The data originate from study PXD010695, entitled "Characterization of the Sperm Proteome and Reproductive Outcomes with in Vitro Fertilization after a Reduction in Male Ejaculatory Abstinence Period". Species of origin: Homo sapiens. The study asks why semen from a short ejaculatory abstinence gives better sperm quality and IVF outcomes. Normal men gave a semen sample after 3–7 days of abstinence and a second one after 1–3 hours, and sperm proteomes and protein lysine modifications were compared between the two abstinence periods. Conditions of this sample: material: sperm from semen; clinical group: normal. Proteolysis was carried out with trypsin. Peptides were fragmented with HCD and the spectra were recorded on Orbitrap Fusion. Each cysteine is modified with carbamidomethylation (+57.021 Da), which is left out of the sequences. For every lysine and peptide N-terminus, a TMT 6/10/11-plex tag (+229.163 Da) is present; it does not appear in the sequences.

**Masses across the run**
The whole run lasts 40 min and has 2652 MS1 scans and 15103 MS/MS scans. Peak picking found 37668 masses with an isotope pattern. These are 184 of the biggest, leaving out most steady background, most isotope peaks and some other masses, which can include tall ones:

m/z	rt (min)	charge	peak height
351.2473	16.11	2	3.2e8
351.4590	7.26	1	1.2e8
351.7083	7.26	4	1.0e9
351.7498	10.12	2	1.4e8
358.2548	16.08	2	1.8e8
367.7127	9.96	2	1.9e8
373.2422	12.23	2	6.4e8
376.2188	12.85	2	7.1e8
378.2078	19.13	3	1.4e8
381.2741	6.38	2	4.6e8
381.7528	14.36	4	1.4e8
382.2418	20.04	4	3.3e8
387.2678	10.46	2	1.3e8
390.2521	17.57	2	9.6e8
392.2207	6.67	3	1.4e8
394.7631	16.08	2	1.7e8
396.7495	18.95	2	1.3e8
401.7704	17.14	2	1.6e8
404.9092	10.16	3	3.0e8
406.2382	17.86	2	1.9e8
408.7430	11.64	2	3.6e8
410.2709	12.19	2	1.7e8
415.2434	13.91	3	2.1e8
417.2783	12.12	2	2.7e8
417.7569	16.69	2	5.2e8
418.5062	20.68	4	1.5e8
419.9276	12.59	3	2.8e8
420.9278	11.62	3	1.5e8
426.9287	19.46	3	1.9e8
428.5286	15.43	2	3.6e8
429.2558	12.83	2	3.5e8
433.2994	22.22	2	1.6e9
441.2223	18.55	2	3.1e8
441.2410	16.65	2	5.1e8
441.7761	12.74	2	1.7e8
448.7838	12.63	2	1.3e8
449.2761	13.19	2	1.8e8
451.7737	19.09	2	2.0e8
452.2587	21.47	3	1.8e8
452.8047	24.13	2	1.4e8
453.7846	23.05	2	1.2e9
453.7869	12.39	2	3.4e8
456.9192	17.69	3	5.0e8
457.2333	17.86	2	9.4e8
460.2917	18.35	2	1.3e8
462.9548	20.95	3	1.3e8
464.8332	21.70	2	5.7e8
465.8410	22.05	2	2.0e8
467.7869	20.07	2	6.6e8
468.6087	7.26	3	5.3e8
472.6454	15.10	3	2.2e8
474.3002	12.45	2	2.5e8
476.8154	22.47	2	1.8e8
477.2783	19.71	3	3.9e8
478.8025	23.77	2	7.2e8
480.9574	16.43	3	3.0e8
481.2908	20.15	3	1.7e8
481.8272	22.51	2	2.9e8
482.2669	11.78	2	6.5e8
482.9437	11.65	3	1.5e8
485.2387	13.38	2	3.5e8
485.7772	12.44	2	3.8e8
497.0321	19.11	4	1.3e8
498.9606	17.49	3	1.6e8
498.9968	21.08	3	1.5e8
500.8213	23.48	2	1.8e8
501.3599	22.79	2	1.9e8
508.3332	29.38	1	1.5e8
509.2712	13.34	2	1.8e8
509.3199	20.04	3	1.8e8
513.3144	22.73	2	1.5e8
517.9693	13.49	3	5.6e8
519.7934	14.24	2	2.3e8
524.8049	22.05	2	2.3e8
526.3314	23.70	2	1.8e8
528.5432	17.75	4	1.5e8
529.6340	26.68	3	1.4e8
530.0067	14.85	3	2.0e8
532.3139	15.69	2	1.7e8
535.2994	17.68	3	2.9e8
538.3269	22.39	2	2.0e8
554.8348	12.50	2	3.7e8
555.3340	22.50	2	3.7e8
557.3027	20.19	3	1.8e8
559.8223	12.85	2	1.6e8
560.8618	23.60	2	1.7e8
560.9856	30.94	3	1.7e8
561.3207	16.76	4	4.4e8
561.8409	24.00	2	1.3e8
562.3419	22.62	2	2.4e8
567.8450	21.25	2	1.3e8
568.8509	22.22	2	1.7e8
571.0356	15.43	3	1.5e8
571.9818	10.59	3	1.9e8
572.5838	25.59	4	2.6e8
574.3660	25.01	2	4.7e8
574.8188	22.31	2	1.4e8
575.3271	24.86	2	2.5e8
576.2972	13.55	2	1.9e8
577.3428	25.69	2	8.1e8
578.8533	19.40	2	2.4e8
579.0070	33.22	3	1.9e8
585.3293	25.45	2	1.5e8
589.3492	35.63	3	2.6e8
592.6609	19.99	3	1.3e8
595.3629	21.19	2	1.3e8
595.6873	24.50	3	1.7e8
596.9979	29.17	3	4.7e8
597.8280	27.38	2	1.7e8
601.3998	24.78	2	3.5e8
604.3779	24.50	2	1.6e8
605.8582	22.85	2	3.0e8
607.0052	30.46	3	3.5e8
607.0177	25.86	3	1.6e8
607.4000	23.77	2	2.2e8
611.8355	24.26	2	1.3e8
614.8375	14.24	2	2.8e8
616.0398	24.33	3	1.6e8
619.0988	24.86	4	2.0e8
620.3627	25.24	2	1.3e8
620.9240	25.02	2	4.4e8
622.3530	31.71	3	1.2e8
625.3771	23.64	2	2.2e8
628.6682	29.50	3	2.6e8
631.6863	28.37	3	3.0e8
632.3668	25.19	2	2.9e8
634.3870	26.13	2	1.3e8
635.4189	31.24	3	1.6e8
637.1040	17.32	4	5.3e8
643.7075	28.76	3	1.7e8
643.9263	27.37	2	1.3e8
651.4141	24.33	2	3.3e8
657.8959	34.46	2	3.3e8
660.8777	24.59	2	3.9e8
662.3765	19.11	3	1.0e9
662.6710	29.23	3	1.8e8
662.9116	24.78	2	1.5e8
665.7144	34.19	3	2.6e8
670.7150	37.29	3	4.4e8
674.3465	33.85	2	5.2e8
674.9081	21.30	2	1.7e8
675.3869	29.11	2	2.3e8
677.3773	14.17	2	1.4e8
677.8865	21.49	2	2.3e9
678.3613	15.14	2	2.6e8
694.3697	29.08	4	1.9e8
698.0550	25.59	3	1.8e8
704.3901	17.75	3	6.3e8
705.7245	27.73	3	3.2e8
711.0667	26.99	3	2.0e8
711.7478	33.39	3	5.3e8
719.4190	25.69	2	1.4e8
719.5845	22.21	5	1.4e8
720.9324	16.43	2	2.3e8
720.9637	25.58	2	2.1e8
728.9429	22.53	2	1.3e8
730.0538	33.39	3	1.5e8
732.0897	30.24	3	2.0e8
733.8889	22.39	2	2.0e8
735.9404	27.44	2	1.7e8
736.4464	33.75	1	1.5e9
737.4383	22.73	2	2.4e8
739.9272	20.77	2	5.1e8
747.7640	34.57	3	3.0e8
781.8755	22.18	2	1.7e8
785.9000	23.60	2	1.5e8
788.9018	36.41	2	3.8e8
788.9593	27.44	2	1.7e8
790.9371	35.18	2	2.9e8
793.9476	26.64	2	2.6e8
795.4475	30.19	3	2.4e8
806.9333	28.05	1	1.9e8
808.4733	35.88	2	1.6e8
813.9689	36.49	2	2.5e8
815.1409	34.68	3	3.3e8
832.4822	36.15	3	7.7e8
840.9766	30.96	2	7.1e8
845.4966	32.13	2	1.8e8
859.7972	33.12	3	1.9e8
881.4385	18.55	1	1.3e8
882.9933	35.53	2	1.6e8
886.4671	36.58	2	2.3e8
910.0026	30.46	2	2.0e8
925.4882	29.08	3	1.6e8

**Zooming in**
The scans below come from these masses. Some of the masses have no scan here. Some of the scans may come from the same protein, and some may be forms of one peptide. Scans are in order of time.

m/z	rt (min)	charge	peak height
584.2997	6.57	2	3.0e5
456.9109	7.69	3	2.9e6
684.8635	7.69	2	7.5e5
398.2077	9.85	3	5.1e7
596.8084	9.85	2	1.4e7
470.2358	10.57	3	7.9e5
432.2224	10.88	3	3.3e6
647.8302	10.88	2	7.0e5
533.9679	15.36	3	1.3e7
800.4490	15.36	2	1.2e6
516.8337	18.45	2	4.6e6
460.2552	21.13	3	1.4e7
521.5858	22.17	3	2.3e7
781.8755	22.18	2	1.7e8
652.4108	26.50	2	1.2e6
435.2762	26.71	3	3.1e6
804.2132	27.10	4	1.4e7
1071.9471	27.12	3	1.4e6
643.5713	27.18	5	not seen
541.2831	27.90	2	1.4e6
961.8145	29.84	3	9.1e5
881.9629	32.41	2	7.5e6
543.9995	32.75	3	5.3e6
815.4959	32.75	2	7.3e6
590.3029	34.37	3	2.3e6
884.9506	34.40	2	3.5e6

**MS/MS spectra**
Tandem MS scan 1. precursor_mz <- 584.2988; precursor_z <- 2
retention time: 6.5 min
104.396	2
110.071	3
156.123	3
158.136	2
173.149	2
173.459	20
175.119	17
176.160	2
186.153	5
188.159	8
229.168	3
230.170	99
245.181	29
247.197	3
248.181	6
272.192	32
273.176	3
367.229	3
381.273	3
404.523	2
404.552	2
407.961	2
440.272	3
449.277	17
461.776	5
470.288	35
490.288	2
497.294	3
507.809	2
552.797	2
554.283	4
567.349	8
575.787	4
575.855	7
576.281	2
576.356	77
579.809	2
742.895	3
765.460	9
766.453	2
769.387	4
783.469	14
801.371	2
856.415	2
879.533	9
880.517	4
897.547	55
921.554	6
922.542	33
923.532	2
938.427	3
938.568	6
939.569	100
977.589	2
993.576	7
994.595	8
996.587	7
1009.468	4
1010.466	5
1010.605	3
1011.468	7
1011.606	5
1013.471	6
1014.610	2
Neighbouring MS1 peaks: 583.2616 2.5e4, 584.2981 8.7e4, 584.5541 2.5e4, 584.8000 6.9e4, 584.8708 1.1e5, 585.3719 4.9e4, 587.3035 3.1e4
Sequence: HLCESHR
Certainty: very weak
Protein: WAP four-disulfide core domain protein 10A (WFDC10A, Q9H1F0), if the peptide is right
Assigned peaks:
110.07  imm. H
175.12  y1+
230.17  cleaved tag
367.23  b1+
575.79  p-NH3++
769.39  b4+
801.37  y6+
856.42  b5+

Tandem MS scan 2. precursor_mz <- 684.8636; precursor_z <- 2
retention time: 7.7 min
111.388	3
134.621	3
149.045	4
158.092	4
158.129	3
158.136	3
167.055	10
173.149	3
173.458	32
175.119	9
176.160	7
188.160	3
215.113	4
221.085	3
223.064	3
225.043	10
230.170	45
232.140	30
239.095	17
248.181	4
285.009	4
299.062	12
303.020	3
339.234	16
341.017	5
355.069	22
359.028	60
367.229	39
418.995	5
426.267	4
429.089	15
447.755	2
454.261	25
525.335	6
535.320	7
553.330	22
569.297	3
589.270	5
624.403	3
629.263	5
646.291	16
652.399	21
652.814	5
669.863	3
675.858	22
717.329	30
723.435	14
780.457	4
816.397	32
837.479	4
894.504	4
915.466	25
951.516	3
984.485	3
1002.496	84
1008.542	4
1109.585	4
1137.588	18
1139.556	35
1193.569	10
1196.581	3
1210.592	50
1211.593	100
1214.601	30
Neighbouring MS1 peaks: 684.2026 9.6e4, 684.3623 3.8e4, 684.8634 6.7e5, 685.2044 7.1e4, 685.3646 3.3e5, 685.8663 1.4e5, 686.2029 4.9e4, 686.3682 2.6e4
Sequence: HSVVAGGGGGEGR
Certainty: very strong
Protein: La-related protein 1 (LARP1, Q6PKG0)
Assigned peaks:
158.09  y1-NH3+
175.12  y1+
215.11  y2-NH3+
230.17  cleaved tag
232.14  y2+
339.23  a1+
367.23  b1+
426.27  a2+
447.76  b8++
454.26  b2+
525.34  a3+
535.32  b3-H2O+
553.33  b3+
569.30  b11++
589.27  y7+
624.40  a4+
629.26  y8-NH3+
646.29  y8+
652.40  b4+
675.86  p-H2O++
717.33  y9+
723.44  b5+
780.46  b6+
816.40  y10+
837.48  b7+
894.50  b8+
915.47  y11+
951.52  b9+
984.49  y12-H2O+
1002.50  y12+
1008.54  b10+
1109.59  a11+
1137.59  b11+

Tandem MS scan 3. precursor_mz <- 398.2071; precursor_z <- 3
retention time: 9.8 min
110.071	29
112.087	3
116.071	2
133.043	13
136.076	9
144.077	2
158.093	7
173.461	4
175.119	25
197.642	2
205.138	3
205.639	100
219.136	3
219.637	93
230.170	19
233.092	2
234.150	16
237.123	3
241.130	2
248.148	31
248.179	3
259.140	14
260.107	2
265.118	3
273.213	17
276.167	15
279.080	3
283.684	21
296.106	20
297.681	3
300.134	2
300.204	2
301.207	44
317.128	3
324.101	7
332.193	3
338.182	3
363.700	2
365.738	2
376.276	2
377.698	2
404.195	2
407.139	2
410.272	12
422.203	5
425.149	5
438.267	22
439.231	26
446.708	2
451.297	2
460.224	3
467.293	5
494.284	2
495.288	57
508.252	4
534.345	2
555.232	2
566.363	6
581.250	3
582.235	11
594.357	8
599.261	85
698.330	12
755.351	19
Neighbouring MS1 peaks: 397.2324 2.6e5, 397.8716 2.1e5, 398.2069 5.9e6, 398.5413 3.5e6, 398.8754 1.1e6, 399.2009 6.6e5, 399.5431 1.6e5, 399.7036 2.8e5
Sequence: AHGVCYTR
Certainty: very strong
Protein: Pyruvate dehydrogenase E1 component subunit alpha, testis-specific form, mitochondrial (PDHA2, P29803)
Assigned peaks:
110.07  imm. H
112.09  imm. R-NH3
133.04  imm. C(cam)
136.08  imm. Y
158.09  y1-NH3+
175.12  y1+
219.64  b2++
230.17  cleaved tag
237.12  int(YT-CO)
248.15  b3++
259.14  y2-NH3+
260.11  int(VC)
265.12  int(YT)
273.21  a1+
276.17  y2+
296.11  int(CY-CO)
297.68  b4++
300.13  y4++
301.21  b1+
317.13  int(GVC)
324.10  int(CY)
377.70  b5++
407.14  int(CYT-H2O)
410.27  a2+
422.20  y3-NH3+
425.15  int(CYT)
438.27  b2+
439.23  y3+
446.71  y7++
467.29  a3+
495.29  b3+
566.36  a4+
581.25  y4-H2O+
582.24  y4-NH3+
594.36  b4+
599.26  y4+
698.33  y5+
755.35  y6+

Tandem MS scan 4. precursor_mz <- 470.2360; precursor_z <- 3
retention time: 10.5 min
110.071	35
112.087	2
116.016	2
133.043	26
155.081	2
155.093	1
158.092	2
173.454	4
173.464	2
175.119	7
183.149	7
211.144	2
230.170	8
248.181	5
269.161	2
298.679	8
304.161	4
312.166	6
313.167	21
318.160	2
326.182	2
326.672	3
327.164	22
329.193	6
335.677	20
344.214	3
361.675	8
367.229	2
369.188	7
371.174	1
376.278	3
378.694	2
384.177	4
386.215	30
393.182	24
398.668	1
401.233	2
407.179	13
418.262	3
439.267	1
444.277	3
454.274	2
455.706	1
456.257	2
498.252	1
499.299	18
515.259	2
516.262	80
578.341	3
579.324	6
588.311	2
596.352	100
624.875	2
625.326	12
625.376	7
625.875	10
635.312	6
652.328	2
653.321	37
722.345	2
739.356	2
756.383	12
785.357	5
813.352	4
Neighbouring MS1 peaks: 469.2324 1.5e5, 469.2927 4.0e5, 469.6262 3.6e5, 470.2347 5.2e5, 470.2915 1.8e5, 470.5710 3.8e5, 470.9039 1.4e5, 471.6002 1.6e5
Sequence: NGDHCPLGPGR
Certainty: very strong
Protein: Growth/differentiation factor 15 (GDF15, Q99988)
Assigned peaks:
110.07  imm. H
112.09  imm. R-NH3
133.04  imm. C(cam)
155.08  int(GP)
158.09  y1-NH3+
175.12  y1+
183.15  int(PL-CO)
211.14  int(PL)
230.17  cleaved tag
298.68  y6++
312.17  y3-NH3+
318.16  b4-H2O++
327.16  b4++
329.19  y3+
344.21  b1+
369.19  y4-NH3+
371.17  int(CPL)
378.69  y7++
386.22  y4+
398.67  b5-NH3++
401.23  b2+
407.18  b5++
455.71  b6++
498.25  b3-H2O+
499.30  y5+
516.26  b3+
579.32  y6-NH3+
596.35  y6+
625.33  a4+
635.31  b4-H2O+
653.32  b4+
739.36  y7-NH3+
756.38  y7+
785.36  a5+
813.35  b5+

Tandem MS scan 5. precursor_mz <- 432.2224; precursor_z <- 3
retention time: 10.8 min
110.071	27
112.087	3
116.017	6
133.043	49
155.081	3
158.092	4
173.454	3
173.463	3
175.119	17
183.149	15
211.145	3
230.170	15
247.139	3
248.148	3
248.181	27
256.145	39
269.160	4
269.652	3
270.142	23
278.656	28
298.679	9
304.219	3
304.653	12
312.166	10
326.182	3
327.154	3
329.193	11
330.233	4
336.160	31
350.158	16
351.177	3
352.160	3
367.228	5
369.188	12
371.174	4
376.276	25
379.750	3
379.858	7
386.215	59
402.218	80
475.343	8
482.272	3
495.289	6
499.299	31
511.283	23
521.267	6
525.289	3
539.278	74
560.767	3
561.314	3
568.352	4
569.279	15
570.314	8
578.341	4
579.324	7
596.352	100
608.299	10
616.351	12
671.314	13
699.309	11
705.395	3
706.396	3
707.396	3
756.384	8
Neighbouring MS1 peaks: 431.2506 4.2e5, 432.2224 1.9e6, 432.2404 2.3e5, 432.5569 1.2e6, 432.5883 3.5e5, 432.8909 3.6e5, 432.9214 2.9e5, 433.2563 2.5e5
Against scan 4, the neutral mass is about 114.04 Da lighter. The peaks in common include that scan's y1+, y3+, y4+, y5+, y6+, y6++ and y7+. Shifted by that mass, divided by the ion's charge: that scan's b3+ to 402.22 (b2+ here), b4+ to 539.28 (b3+ here), b4++ to 270.14 (b3++ here), b5+ to 699.31 (b4+ here), b5++ to 350.16 (b4++ here).
Sequence: GDHCPLGPGR
Certainty: very strong
Protein: Growth/differentiation factor 15 (GDF15, Q99988)
Assigned peaks:
110.07  imm. H
112.09  imm. R-NH3
133.04  imm. C(cam)
155.08  int(GP)
158.09  y1-NH3+
175.12  y1+
183.15  int(PL-CO)
211.15  int(PL)
230.17  cleaved tag
270.14  b3++
298.68  y6++
312.17  y3-NH3+
329.19  y3+
350.16  b4++
369.19  y4-NH3+
371.17  int(CPL)
386.22  y4+
402.22  b2+
482.27  y5-NH3+
499.30  y5+
511.28  a3+
521.27  b3-H2O+
539.28  b3+
579.32  y6-NH3+
596.35  y6+
671.31  a4+
699.31  b4+
756.38  y7+

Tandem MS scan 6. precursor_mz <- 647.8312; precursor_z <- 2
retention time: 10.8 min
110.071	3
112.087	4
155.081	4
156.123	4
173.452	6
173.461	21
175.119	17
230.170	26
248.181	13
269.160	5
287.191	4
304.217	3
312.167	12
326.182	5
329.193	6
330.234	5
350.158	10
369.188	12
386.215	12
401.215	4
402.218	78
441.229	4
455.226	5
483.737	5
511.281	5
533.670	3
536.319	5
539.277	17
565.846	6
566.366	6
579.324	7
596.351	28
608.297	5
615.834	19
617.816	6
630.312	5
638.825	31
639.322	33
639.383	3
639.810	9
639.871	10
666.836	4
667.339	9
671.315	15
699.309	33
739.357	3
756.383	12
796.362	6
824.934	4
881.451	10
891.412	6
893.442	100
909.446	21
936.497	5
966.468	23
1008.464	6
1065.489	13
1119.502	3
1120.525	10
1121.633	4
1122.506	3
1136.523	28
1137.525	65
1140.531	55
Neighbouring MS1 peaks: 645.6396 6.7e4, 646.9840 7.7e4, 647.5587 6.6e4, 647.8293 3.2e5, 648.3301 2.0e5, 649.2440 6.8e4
Same neutral mass as scan 5, at another charge and at about the same time. Shared peaks include scan 5's b2+, b3+, b4+, y1+, y3+, y4+, y6+ and y7+.
Sequence: GDHCPLGPGR
Certainty: very strong
Protein: Growth/differentiation factor 15 (GDF15, Q99988)
Assigned peaks:
110.07  imm. H
112.09  imm. R-NH3
155.08  int(GP)
175.12  y1+
230.17  cleaved tag
287.19  b1+
312.17  y3-NH3+
329.19  y3+
369.19  y4-NH3+
386.22  y4+
402.22  b2+
455.23  b6++
483.74  b7++
511.28  a3+
539.28  b3+
579.32  y6-NH3+
596.35  y6+
638.83  p-H2O++
639.32  p-NH3++
671.32  a4+
699.31  b4+
739.36  y7-NH3+
756.38  y7+
796.36  b5+
881.45  a6+
893.44  y8+
909.45  b6+
966.47  b7+
1008.46  y9+

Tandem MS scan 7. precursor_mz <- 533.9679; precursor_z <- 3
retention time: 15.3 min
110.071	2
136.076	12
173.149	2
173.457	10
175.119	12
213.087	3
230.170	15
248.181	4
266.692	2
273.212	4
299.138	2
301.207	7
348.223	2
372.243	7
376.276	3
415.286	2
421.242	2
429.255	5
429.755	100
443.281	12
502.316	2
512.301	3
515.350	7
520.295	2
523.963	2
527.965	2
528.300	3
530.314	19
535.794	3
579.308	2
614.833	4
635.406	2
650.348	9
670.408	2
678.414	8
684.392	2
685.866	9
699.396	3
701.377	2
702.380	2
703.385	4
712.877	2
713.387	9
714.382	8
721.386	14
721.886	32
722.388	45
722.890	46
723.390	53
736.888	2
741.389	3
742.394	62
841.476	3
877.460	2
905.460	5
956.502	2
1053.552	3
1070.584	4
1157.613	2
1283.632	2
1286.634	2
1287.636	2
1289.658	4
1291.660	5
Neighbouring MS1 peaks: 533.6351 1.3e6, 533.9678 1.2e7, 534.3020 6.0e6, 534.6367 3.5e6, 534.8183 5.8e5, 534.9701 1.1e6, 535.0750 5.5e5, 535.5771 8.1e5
Sequence: AAASPDYYKR
Certainty: very strong
Protein: Pyruvate dehydrogenase E1 component subunit alpha, testis-specific form, mitochondrial (PDHA2, P29803)
Assigned peaks:
136.08  imm. Y
175.12  y1+
213.09  int(PD)
230.17  cleaved tag
266.69  y2++
273.21  a1+
301.21  b1+
348.22  y3++
372.24  b2+
415.29  a3+
421.24  y4-NH3++
429.76  y4++
443.28  b3+
502.32  a4+
512.30  b4-H2O+
515.35  y2-NH3+
527.97  p-H2O+++
528.30  p-H2O+++ isotope
530.31  b4+
535.79  y6++
579.31  y7++
614.83  y8++
650.35  y9++
678.41  y3-NH3+
684.39  int(YYK)
713.39  b9++
742.39  b6+
841.48  y4-NH3+
877.46  a7+
905.46  b7+
956.50  y5-NH3+
1053.55  y6-NH3+
1070.58  y6+
1157.61  y7+

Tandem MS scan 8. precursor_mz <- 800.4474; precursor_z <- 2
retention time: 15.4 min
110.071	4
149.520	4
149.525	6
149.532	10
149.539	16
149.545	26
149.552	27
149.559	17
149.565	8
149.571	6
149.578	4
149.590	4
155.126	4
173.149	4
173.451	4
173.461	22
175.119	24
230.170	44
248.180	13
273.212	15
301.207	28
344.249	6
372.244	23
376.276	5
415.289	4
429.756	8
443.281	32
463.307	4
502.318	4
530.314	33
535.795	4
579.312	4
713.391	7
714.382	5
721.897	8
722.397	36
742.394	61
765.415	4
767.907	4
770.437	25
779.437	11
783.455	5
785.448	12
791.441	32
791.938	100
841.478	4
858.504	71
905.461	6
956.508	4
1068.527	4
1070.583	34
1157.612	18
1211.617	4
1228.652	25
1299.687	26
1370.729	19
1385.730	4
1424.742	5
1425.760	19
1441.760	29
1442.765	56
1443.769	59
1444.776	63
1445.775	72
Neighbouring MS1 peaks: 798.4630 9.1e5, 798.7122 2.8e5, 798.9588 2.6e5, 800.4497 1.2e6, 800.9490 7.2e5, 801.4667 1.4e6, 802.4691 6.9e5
The same neutral mass as scan 7, in a different charge state and at about the same time. Shared peaks include scan 7's b6+, b7+, b9++, y1+, y6+, y6++, y7+ and y7++.
Sequence: AAASPDYYKR
Certainty: very strong
Protein: Pyruvate dehydrogenase E1 component subunit alpha, testis-specific form, mitochondrial (PDHA2, P29803)
Assigned peaks:
175.12  y1+
230.17  cleaved tag
273.21  a1+
301.21  b1+
344.25  a2+
372.24  b2+
415.29  a3+
443.28  b3+
502.32  a4+
530.31  b4+
535.80  y6++
579.31  y7++
713.39  b9++
742.39  b6+
791.44  p-H2O++
791.94  p-NH3++
841.48  y4-NH3+
858.50  y4+
905.46  b7+
956.51  y5-NH3+
1068.53  b8+
1070.58  y6+
1157.61  y7+
1211.62  y8-NH3+
1228.65  y8+
1299.69  y9+

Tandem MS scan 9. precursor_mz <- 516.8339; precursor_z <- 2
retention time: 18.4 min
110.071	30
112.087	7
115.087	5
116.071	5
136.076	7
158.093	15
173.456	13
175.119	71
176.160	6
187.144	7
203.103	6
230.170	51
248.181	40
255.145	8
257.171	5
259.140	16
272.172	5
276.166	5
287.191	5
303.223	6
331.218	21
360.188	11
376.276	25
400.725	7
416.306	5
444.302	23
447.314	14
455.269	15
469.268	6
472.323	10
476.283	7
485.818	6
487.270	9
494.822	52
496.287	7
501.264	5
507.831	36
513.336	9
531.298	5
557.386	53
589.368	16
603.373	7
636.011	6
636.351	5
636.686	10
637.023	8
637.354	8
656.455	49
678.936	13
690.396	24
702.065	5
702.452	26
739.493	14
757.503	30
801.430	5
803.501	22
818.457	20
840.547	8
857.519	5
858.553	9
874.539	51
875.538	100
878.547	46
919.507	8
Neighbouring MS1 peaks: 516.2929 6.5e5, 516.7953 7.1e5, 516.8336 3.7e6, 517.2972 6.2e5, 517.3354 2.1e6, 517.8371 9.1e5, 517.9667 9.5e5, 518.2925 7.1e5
Sequence: TIIVTTR
Certainty: very strong
Protein: UDP-N-acetylglucosamine--peptide N-acetylglucosaminyltransferase 110 kDa subunit (OGT, O15294)
Assigned peaks:
112.09  imm. R-NH3
158.09  y1-NH3+
175.12  y1+
230.17  cleaved tag
259.14  y2-NH3+
276.17  y2+
303.22  a1+
331.22  b1+
360.19  y3-NH3+
416.31  a2+
444.30  b2+
476.28  y4+
507.83  p-H2O++
557.39  b3+
589.37  y5+
656.46  b4+
702.45  y6+
739.49  b5-H2O+
757.50  b5+
840.55  b6-H2O+
858.55  b6+

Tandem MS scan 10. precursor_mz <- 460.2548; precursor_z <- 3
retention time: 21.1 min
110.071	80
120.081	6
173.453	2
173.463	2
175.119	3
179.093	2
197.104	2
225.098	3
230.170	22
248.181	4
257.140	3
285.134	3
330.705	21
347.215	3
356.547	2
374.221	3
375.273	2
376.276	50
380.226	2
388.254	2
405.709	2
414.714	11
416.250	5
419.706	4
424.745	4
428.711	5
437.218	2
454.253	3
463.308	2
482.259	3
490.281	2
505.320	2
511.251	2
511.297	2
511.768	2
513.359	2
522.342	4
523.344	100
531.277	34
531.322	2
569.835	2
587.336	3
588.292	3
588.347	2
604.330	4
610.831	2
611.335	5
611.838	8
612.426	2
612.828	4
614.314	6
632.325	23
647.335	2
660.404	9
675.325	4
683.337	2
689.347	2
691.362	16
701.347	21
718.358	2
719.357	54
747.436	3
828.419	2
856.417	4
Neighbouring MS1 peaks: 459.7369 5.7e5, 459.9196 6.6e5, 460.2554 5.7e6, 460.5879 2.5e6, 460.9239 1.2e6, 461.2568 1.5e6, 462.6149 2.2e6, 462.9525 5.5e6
Sequence: WDTSHFK
Certainty: very strong
Protein: Isoform 4 of Sperm microtubule inner protein 6 (SPMIP6, Q8NCR6-4) (or a close relative)
Assigned peaks:
110.07  imm. H
120.08  imm. F
197.10  int(SH-CO)
225.10  int(SH)
230.17  cleaved tag
257.14  int(HF-CO)
285.13  int(HF)
330.71  y3++
374.22  y4++
376.28  y1+
388.25  a1+
416.25  b1+
419.71  b5-H2O++
424.75  y5++
428.71  b5++
454.25  p-H2O+++
482.26  y6++
523.34  y2+
531.28  b2+
604.33  a3+
614.31  b3-H2O+
632.33  b3+
660.40  y3+
691.36  a4+
701.35  b4-H2O+
719.36  b4+
747.44  y4+
828.42  a5+
856.42  b5+

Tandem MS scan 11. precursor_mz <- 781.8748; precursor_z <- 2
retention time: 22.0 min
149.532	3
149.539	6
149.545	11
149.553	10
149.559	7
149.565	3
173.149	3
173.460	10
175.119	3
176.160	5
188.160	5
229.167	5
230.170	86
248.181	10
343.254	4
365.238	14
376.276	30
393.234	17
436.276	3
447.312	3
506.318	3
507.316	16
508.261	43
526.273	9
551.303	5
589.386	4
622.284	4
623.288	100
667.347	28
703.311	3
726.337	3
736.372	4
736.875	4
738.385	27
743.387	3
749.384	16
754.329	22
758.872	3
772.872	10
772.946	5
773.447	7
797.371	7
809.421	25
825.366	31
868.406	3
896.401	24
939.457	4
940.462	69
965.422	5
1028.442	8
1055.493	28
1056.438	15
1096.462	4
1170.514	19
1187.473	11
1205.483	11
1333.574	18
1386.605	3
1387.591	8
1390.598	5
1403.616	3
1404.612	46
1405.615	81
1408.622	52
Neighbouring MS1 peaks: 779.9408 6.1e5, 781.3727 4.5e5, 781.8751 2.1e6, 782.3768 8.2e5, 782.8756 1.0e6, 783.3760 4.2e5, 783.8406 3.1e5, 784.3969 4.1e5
Sequence: YDDMAACMK
Certainty: very strong
Protein: 14-3-3 protein zeta/delta (YWHAZ, P63104)
Assigned peaks:
230.17  cleaved tag
365.24  a1+
376.28  y1+
393.23  b1+
507.32  y2+
508.26  b2+
623.29  b3+
667.35  y3+
726.34  a4+
738.39  y4+
754.33  b4+
772.87  p-H2O++
797.37  a5+
809.42  y5+
825.37  b5+
868.41  a6+
896.40  b6+
940.46  y6+
1028.44  a7+
1055.49  y7+
1056.44  b7+
1170.51  y8+
1187.47  b8+

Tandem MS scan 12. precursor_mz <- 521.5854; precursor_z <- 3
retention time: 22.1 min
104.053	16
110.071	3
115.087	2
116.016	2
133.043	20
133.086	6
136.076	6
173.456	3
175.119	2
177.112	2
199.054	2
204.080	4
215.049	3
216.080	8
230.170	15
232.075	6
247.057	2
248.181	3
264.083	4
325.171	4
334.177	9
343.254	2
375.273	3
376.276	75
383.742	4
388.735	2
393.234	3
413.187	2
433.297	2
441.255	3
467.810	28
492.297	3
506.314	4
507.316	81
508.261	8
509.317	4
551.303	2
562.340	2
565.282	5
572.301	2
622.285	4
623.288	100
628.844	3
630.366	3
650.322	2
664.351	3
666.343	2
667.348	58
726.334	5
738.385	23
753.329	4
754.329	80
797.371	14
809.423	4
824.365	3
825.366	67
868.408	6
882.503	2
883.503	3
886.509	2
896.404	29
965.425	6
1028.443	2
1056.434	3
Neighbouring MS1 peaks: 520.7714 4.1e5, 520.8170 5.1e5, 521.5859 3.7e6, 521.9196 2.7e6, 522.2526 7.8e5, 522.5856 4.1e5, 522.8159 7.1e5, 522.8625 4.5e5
The same neutral mass as scan 11, in a different charge state and at about the same time. Shared peaks include scan 11's b5+, b6+, b7+, y1+, y2+, y3+, y4+ and y5+.
Sequence: YDDMAACMK
Certainty: very strong
Protein: 14-3-3 protein zeta/delta (YWHAZ, P63104)
Assigned peaks:
104.05  imm. M
133.04  imm. C(cam)
136.08  imm. Y
204.08  int(AC-CO)
230.17  cleaved tag
232.08  int(AC)
334.18  y3++
376.28  y1+
393.23  b1+
507.32  y2+
508.26  b2+
623.29  b3+
650.32  y3-NH3+
667.35  y3+
726.33  a4+
738.39  y4+
754.33  b4+
797.37  a5+
809.42  y5+
825.37  b5+
868.41  a6+
896.40  b6+
1028.44  a7+
1056.43  b7+

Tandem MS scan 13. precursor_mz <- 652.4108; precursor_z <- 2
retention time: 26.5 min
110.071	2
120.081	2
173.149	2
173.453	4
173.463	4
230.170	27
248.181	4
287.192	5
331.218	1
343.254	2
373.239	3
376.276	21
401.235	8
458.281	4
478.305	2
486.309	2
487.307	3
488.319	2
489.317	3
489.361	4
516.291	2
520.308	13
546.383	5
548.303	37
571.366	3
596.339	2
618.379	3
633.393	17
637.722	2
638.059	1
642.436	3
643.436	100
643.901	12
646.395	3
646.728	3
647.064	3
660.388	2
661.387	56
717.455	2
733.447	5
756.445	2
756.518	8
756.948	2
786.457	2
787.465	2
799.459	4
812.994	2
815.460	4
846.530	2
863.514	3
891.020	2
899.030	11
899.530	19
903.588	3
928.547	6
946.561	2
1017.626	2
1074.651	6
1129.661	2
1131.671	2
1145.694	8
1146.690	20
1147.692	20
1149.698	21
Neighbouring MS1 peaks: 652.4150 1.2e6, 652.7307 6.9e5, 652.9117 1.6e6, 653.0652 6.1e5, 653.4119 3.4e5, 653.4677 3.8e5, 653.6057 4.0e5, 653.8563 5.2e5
Sequence: GNFIPGLK
Certainty: very strong
Protein: Pyruvate dehydrogenase E1 component subunit alpha, testis-specific form, mitochondrial (PDHA2, P29803)
Assigned peaks:
120.08  imm. F
230.17  cleaved tag
287.19  b1+
373.24  a2+
376.28  y1+
401.24  b2+
489.36  y2+
520.31  a3+
546.38  y3+
548.30  b3+
633.39  a4+
643.44  y4+
643.90  p-NH3++
661.39  b4+
756.52  y5+
787.47  a6+
815.46  b6+
903.59  y6+
928.55  b7+
1017.63  y7+

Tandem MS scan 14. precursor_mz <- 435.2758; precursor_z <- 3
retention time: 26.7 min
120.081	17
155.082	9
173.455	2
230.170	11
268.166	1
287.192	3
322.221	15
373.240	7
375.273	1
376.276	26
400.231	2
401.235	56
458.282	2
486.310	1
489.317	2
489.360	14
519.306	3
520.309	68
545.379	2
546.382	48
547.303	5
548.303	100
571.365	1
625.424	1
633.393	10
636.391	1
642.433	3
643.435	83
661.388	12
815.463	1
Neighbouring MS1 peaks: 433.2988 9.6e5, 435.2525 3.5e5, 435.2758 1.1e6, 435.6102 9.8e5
The same neutral mass as scan 13, in a different charge state and at about the same time. Shared peaks include that scan's b2+, b3+, b4+, b6+, y1+, y2+, y3+ and y4+.
Sequence: GNFIPGLK
Certainty: very strong
Protein: Pyruvate dehydrogenase E1 component subunit alpha, testis-specific form, mitochondrial (PDHA2, P29803)
Assigned peaks:
120.08  imm. F
155.08  int(PG)
230.17  cleaved tag
268.17  int(IPG)
287.19  b1+
322.22  y4++
373.24  a2+
376.28  y1+
401.24  b2+
489.36  y2+
520.31  a3+
546.38  y3+
548.30  b3+
625.42  y4-H2O+
633.39  a4+
643.44  y4+
661.39  b4+
815.46  b6+

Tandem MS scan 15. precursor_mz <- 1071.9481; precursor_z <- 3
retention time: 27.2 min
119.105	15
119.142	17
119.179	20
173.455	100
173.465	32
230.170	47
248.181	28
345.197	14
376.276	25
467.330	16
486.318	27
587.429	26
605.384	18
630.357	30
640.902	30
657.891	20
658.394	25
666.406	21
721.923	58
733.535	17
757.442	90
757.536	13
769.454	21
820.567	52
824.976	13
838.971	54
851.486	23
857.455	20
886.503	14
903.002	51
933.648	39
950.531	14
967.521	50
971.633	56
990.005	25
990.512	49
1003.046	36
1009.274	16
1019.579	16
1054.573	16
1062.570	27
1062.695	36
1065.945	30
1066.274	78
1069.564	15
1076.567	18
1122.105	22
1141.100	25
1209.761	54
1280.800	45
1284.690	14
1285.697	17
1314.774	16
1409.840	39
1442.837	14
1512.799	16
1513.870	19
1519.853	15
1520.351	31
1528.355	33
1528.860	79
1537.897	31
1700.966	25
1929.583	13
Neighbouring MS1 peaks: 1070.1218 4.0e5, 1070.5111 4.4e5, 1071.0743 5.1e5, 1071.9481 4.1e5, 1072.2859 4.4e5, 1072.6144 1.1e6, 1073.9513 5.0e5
Sequence: KGIVDQSQQAYQEAFEISKK
Certainty: very strong
Protein: 14-3-3 protein zeta/delta (YWHAZ, P63104)
Assigned peaks:
230.17  cleaved tag
376.28  y1+
467.33  y4++
486.32  b5++
587.43  b1+
605.38  y6++
640.90  y7++
657.89  b8++
658.39  b8++ isotope
721.92  b9++
733.54  y2+
757.44  b10++
757.54  b3+
769.45  y9++
820.57  y3+
838.97  b11++
886.50  y11++
903.00  b12++
933.65  y4+
950.53  y12++
967.52  b13++
971.63  b5+
1003.05  b14++
1062.70  y5+
1065.95  p-H2O+++
1066.27  p-NH3+++
1076.57  b15++
1122.11  y15++
1141.10  b16++
1209.76  y6+
1280.80  y7+
1285.70  y18++
1314.77  b8+
1409.84  y8+
1442.84  b9+
1513.87  b10+
1537.90  y9+
1700.97  y10+

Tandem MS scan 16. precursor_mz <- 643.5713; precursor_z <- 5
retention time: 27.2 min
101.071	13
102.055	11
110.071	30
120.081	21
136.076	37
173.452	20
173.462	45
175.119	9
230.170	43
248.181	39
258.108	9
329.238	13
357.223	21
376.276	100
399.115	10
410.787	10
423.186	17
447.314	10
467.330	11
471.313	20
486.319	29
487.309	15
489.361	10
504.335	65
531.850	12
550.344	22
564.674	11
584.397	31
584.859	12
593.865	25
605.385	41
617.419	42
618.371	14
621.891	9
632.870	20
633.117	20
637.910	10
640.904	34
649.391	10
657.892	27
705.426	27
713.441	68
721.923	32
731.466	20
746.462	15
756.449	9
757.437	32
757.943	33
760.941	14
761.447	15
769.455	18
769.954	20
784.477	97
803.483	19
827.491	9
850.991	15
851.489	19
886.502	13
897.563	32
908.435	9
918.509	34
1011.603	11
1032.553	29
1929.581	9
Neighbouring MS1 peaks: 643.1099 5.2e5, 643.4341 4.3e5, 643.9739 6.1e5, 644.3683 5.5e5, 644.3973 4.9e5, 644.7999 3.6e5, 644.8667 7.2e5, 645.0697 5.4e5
The same neutral mass as scan 15, at another charge and at about the same time. The peaks in common include that scan's b9++, b10++, y1+, y4++, y6++, y7++, y9++ and y11++.
Sequence: KGIVDQSQQAYQEAFEISKK
Certainty: very strong
Protein: 14-3-3 protein zeta/delta (YWHAZ, P63104)
Assigned peaks:
101.07  imm. Q
102.06  imm. E
120.08  imm. F
136.08  imm. Y
230.17  cleaved tag
376.28  y1+
410.79  y3++
467.33  y4++
486.32  b5++
531.85  y5++
550.34  b6++
584.86  b7-H2O++
593.87  b7++
605.39  y6++
640.90  y7++
657.89  b8++
705.43  y8++
721.92  b9++
757.44  b10++
757.94  b10++ isotope
760.94  y9-NH3++
761.45  y9-NH3++ isotope
769.46  y9++
769.95  y9++ isotope
850.99  y10++
851.49  y10++ isotope
886.50  y11++

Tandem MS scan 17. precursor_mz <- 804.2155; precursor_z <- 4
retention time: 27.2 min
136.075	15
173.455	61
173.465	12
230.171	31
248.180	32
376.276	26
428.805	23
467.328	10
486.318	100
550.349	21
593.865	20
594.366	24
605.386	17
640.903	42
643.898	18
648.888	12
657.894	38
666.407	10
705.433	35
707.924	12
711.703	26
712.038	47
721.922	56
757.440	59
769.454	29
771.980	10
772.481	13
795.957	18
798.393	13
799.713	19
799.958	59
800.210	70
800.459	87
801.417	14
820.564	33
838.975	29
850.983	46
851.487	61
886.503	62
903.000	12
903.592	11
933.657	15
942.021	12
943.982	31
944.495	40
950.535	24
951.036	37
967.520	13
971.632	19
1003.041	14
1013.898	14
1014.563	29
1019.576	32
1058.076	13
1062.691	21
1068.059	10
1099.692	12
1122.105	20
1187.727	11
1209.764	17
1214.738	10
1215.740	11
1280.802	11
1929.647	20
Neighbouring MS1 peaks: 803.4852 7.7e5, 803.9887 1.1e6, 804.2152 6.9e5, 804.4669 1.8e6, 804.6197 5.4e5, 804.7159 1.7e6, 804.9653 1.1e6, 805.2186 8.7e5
The same neutral mass as scan 15, at another charge and at about the same time. Shared peaks include scan 15's y6+, y6++, y7+, y7++, y9++, y11++, y12++ and y15++.
Sequence: KGIVDQSQQAYQEAFEISKK
Certainty: very strong
Protein: 14-3-3 protein zeta/delta (YWHAZ, P63104)
Assigned peaks:
136.08  imm. Y
230.17  cleaved tag
376.28  y1+
428.81  b4++
467.33  y4++
486.32  b5++
550.35  b6++
593.87  b7++
594.37  b7++ isotope
605.39  y6++
640.90  y7++
648.89  b8-H2O++
657.89  b8++
705.43  y8++
721.92  b9++
757.44  b10++
769.45  y9++
799.71  p-H2O++++
799.96  p-NH3++++
800.21  p-NH3++++ isotope
800.46  p-NH3++++ 2nd isotope
820.56  y3+
838.98  b11++
850.98  y10++
851.49  y10++ isotope
886.50  y11++
903.00  b12++
933.66  y4+
942.02  y12-NH3++
950.54  y12++
951.04  y12++ isotope
967.52  b13++
971.63  b5+
1003.04  b14++
1014.56  y13++
1058.08  y14++
1062.69  y5+
1068.06  b15-NH3++
1099.69  b6+
1122.11  y15++
1209.76  y6+
1280.80  y7+

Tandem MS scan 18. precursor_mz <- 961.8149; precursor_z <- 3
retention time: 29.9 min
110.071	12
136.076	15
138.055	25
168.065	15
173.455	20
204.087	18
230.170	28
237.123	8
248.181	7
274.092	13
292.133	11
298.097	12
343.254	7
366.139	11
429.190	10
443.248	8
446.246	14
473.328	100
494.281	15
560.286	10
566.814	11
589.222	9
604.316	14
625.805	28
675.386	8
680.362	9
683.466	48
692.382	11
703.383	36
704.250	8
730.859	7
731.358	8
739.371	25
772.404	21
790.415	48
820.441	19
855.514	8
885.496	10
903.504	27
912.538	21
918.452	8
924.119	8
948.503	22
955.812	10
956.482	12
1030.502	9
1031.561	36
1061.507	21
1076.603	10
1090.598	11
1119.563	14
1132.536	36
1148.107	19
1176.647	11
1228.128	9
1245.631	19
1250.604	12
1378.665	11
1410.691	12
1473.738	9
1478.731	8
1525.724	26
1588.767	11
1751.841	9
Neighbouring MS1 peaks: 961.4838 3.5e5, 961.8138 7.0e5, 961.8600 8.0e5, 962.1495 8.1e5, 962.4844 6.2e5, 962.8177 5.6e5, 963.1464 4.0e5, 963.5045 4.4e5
Sequence: TDTGVSLQTYDDLLAKDCHCI
Certainty: very strong
Protein: Growth/differentiation factor 15 (GDF15, Q99988)
Assigned peaks:
110.07  imm. H
136.08  imm. Y
230.17  cleaved tag
292.13  y2+
298.10  int(CH)
429.19  y3+
446.25  b2+
589.22  y4+
604.32  b4+
675.39  a5+
703.38  b5+
704.25  y5+
772.40  b6-H2O+
790.42  b6+
885.50  b7-H2O+
903.50  b7+
955.81  p-H2O+++
1031.56  b8+
1061.51  y6+
1090.60  b16++
1132.54  y7+
1148.11  b17++
1228.13  b18++
1245.63  y8+
1410.69  b11+
1473.74  y10+
1525.72  b12+
1588.77  y11+
1751.84  y12+

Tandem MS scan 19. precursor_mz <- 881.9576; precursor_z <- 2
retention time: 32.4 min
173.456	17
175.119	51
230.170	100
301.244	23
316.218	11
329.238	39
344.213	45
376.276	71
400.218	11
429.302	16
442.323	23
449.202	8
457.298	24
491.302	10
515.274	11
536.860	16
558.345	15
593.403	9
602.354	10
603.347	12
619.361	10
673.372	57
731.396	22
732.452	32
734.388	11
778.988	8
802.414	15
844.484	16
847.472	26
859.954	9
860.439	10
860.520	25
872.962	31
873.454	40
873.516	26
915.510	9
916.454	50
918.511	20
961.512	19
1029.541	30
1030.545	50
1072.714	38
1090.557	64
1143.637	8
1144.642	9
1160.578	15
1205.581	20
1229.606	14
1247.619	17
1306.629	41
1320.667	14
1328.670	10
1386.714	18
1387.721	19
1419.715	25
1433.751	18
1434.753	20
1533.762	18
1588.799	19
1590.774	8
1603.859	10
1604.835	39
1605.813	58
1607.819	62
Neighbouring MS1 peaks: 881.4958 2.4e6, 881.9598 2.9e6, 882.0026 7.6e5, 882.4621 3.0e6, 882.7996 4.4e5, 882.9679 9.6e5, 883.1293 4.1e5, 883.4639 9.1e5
Sequence: NLTDENIMSVLER
Certainty: strong
Protein: Regulator of G-protein signaling 22 (RGS22, Q8NE09)
Assigned peaks:
175.12  y1+
230.17  cleaved tag
316.22  a1+
344.21  b1+
400.22  y3-NH3+
429.30  a2+
457.30  b2+
558.35  b3+
603.35  y5+
673.37  b4+
734.39  y6+
802.41  b5+
847.47  y7+
872.96  p-H2O++
873.45  p-NH3++
916.45  b6+
961.51  y8+
1029.54  b7+
1090.56  y9+
1160.58  b8+
1205.58  y10+
1229.61  b9-H2O+
1247.62  b9+
1306.63  y11+
1328.67  b10-H2O+
1419.72  y12+
1588.80  b12+

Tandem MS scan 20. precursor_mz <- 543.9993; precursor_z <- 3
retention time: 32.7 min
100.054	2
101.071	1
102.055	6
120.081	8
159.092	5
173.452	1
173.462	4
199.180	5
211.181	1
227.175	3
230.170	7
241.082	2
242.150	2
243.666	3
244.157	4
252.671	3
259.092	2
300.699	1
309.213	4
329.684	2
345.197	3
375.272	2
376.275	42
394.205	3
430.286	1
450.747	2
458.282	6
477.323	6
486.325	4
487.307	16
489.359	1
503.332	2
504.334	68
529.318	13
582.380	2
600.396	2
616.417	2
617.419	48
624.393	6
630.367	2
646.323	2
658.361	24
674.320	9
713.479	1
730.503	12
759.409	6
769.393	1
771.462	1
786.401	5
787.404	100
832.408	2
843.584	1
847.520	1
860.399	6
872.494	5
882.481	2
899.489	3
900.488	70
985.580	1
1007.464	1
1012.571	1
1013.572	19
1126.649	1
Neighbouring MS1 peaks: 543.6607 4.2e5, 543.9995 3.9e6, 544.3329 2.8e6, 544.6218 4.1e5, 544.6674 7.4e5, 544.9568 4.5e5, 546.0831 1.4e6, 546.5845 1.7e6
Sequence: DIAEELLLQK
Certainty: very strong
Protein: Regulator of G-protein signaling 22 (RGS22, Q8NE09)
Assigned peaks:
101.07  imm. Q
102.06  imm. E
199.18  int(LL-CO)
227.18  int(LL)
230.17  cleaved tag
241.08  int(EE-H2O)
242.15  int(LQ)
244.16  y2-NH3++
252.67  y2++
259.09  int(EE)
300.70  y3-NH3++
309.21  y3++
345.20  b1+
376.28  y1+
430.29  a2+
458.28  b2+
486.33  y2-H2O+
487.31  y2-NH3+
504.33  y2+
529.32  b3+
600.40  y3-NH3+
617.42  y3+
630.37  a4+
658.36  b4+
713.48  y4-NH3+
730.50  y4+
759.41  a5+
769.39  b5-H2O+
787.40  b5+
843.58  y5+
872.49  a6+
882.48  b6-H2O+
900.49  b6+
985.58  a7+
1013.57  b7+
1126.65  b8+

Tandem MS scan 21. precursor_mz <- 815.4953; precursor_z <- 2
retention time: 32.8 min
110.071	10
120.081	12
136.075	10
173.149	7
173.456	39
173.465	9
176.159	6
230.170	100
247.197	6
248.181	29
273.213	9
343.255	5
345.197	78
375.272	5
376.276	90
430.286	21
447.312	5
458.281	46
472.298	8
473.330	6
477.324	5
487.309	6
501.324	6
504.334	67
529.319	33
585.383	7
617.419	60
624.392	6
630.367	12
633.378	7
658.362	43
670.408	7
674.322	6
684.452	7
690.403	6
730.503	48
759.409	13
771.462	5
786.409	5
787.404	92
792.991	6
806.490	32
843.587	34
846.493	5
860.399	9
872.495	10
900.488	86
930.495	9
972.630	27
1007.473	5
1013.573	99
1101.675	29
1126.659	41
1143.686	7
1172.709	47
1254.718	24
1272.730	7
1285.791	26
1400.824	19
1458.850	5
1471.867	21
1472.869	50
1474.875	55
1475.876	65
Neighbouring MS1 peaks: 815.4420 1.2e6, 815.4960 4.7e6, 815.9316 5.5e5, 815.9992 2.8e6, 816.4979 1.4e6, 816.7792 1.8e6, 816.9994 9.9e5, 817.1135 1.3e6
The same neutral mass as scan 20, at another charge and at about the same time. The peaks in common include that scan's b6+, b7+, b8+, y1+, y2+, y3+, y4+ and y5+.
Sequence: DIAEELLLQK
Certainty: very strong
Protein: Regulator of G-protein signaling 22 (RGS22, Q8NE09)
Assigned peaks:
230.17  cleaved tag
345.20  b1+
376.28  y1+
430.29  a2+
458.28  b2+
487.31  y2-NH3+
501.32  a3+
504.33  y2+
529.32  b3+
617.42  y3+
630.37  a4+
658.36  b4+
730.50  y4+
759.41  a5+
787.40  b5+
806.49  p-H2O++
843.59  y5+
872.50  a6+
900.49  b6+
972.63  y6+
1013.57  b7+
1101.68  y7+
1126.66  b8+
1172.71  y8+
1254.72  b9+
1285.79  y9+
Likely interfering peptide: DAEEWFFTK (2+, m/z 815.93): y2+ 477.32, y3+ 624.39, b4+ 674.32, y4+ 771.46, b5+ 860.40, b6+ 1007.47

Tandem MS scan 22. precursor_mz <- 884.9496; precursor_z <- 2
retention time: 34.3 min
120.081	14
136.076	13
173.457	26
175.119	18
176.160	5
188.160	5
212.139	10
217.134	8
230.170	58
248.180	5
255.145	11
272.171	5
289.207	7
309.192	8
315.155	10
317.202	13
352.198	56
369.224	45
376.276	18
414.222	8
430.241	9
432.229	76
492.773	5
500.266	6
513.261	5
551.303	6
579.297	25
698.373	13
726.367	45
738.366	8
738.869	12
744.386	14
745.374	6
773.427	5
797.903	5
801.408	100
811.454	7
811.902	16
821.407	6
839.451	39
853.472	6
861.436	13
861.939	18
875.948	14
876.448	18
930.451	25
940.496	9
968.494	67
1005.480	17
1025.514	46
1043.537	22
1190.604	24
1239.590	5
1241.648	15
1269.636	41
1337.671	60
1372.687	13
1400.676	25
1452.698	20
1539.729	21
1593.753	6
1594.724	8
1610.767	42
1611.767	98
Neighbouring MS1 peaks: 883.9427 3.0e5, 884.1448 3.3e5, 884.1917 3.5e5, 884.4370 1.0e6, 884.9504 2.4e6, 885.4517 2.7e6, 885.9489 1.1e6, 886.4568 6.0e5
Sequence: SDFFLEGPFMPPR
Certainty: very strong
Protein: Eukaryotic translation initiation factor 4 gamma 2 (EIF4G2, P78344)
Assigned peaks:
120.08  imm. F
175.12  y1+
230.17  cleaved tag
255.15  y2-NH3+
272.17  y2+
289.21  a1+
317.20  b1+
352.20  y3-NH3+
369.22  y3+
414.22  b2-H2O+
432.23  b2+
500.27  y4+
513.26  y9-H2O++
551.30  a3+
579.30  b3+
698.37  a4+
726.37  b4+
744.39  y6+
801.41  y7+
811.45  a5+
839.45  b5+
875.95  p-H2O++
876.45  p-H2O++ isotope
930.45  y8+
940.50  a6+
968.49  b6+
1025.51  b7+
1043.54  y9+
1190.60  y10+
1241.65  a9+
1269.64  b9+
1337.67  y11+
1372.69  a10+
1400.68  b10+
1452.70  y12+

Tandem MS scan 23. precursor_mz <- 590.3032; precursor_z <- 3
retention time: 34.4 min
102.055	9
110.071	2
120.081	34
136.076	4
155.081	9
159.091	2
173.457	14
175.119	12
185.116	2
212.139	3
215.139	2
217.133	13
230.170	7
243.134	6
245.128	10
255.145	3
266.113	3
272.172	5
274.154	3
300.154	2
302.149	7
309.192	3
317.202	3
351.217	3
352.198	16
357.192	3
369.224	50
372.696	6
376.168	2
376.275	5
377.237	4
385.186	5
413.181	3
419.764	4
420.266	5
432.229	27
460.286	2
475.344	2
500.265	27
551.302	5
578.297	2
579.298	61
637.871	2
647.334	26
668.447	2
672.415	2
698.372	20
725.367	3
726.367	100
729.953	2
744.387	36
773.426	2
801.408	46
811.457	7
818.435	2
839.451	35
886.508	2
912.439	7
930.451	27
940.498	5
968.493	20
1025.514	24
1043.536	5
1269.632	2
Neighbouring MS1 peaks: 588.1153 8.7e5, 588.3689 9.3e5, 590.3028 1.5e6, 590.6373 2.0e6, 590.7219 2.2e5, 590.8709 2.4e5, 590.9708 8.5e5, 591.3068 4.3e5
Same neutral mass as scan 22, at another charge and at about the same time. The peaks in common include that scan's y1+, y2+, y3+, y4+, y6+, y7+, y8+ and y9+.
Sequence: SDFFLEGPFMPPR
Certainty: very strong
Protein: Eukaryotic translation initiation factor 4 gamma 2 (EIF4G2, P78344)
Assigned peaks:
102.06  imm. E
120.08  imm. F
155.08  int(GP)
175.12  y1+
185.12  y3++
215.14  int(LE-CO)
217.13  int(PF-CO)
230.17  cleaved tag
243.13  int(LE)
245.13  int(PF)
255.15  y2-NH3+
272.17  y2+
300.15  int(LEG)
302.15  int(GPF)
317.20  b1+
351.22  y3-H2O+
352.20  y3-NH3+
369.22  y3+
372.70  y6++
376.17  int(PFM)
432.23  b2+
500.27  y4+
551.30  a3+
579.30  b3+
647.33  y5+
698.37  a4+
726.37  b4+
744.39  y6+
801.41  y7+
811.46  a5+
839.45  b5+
912.44  y8-H2O+
930.45  y8+
940.50  a6+
968.49  b6+
1025.51  b7+
1043.54  y9+
1269.63  b9+

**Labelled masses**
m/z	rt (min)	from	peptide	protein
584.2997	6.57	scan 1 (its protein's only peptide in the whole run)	HLCESHR (only a guess)	WFDC10A, if the peptide is right (rests on one peptide)
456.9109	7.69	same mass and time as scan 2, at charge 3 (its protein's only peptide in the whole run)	HSVVAGGGGGEGR	LARP1 (rests on one peptide)
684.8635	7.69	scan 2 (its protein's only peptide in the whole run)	HSVVAGGGGGEGR	LARP1 (rests on one peptide)
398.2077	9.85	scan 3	AHGVCYTR	PDHA2
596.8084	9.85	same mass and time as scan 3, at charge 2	AHGVCYTR	PDHA2
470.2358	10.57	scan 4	NGDHCPLGPGR	GDF15
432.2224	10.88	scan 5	GDHCPLGPGR	GDF15
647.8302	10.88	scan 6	GDHCPLGPGR	GDF15
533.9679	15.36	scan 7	AAASPDYYKR	PDHA2
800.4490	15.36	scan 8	AAASPDYYKR	PDHA2
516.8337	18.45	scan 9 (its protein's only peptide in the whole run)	TIIVTTR	OGT (rests on one peptide)
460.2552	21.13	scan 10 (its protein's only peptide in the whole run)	WDTSHFK	SPMIP6 (or a close relative) (rests on one peptide)
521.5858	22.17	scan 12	YDDMAACMK	YWHAZ
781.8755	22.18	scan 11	YDDMAACMK	YWHAZ
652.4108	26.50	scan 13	GNFIPGLK	PDHA2
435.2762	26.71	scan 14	GNFIPGLK	PDHA2
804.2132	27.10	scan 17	KGIVDQSQQAYQEAFEISKK	YWHAZ
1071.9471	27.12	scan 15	KGIVDQSQQAYQEAFEISKK	YWHAZ
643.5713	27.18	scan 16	KGIVDQSQQAYQEAFEISKK	YWHAZ
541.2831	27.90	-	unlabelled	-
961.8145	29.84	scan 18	TDTGVSLQTYDDLLAKDCHCI	GDF15
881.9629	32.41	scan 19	NLTDENIMSVLER	RGS22
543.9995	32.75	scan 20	DIAEELLLQK	RGS22
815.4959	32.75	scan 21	DIAEELLLQK	RGS22
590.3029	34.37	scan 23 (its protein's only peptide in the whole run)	SDFFLEGPFMPPR	EIF4G2 (rests on one peptide)
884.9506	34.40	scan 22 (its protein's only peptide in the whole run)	SDFFLEGPFMPPR	EIF4G2 (rests on one peptide)

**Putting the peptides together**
- Scans 3, 7, 8, 13 and 14: 3 peptides of Pyruvate dehydrogenase E1 component subunit alpha, testis-specific form, mitochondrial (PDHA2, P29803). These scans cover residues 118-125 and 234-251 of its 388 residues.
- Scans 4, 5, 6 and 18: 3 peptides of Growth/differentiation factor 15 (GDF15, Q99988). These scans cover residues 199-209 and 288-308 of its 308 residues.
- Scans 11, 12, 15, 16 and 17: 2 peptides of 14-3-3 protein zeta/delta (YWHAZ, P63104). These scans cover residues 19-27 and 139-158 of its 245 residues.
- Scans 19, 20 and 21: 2 peptides of Regulator of G-protein signaling 22 (RGS22, Q8NE09). These scans cover residues 988-997 and 1140-1152 of its 1264 residues.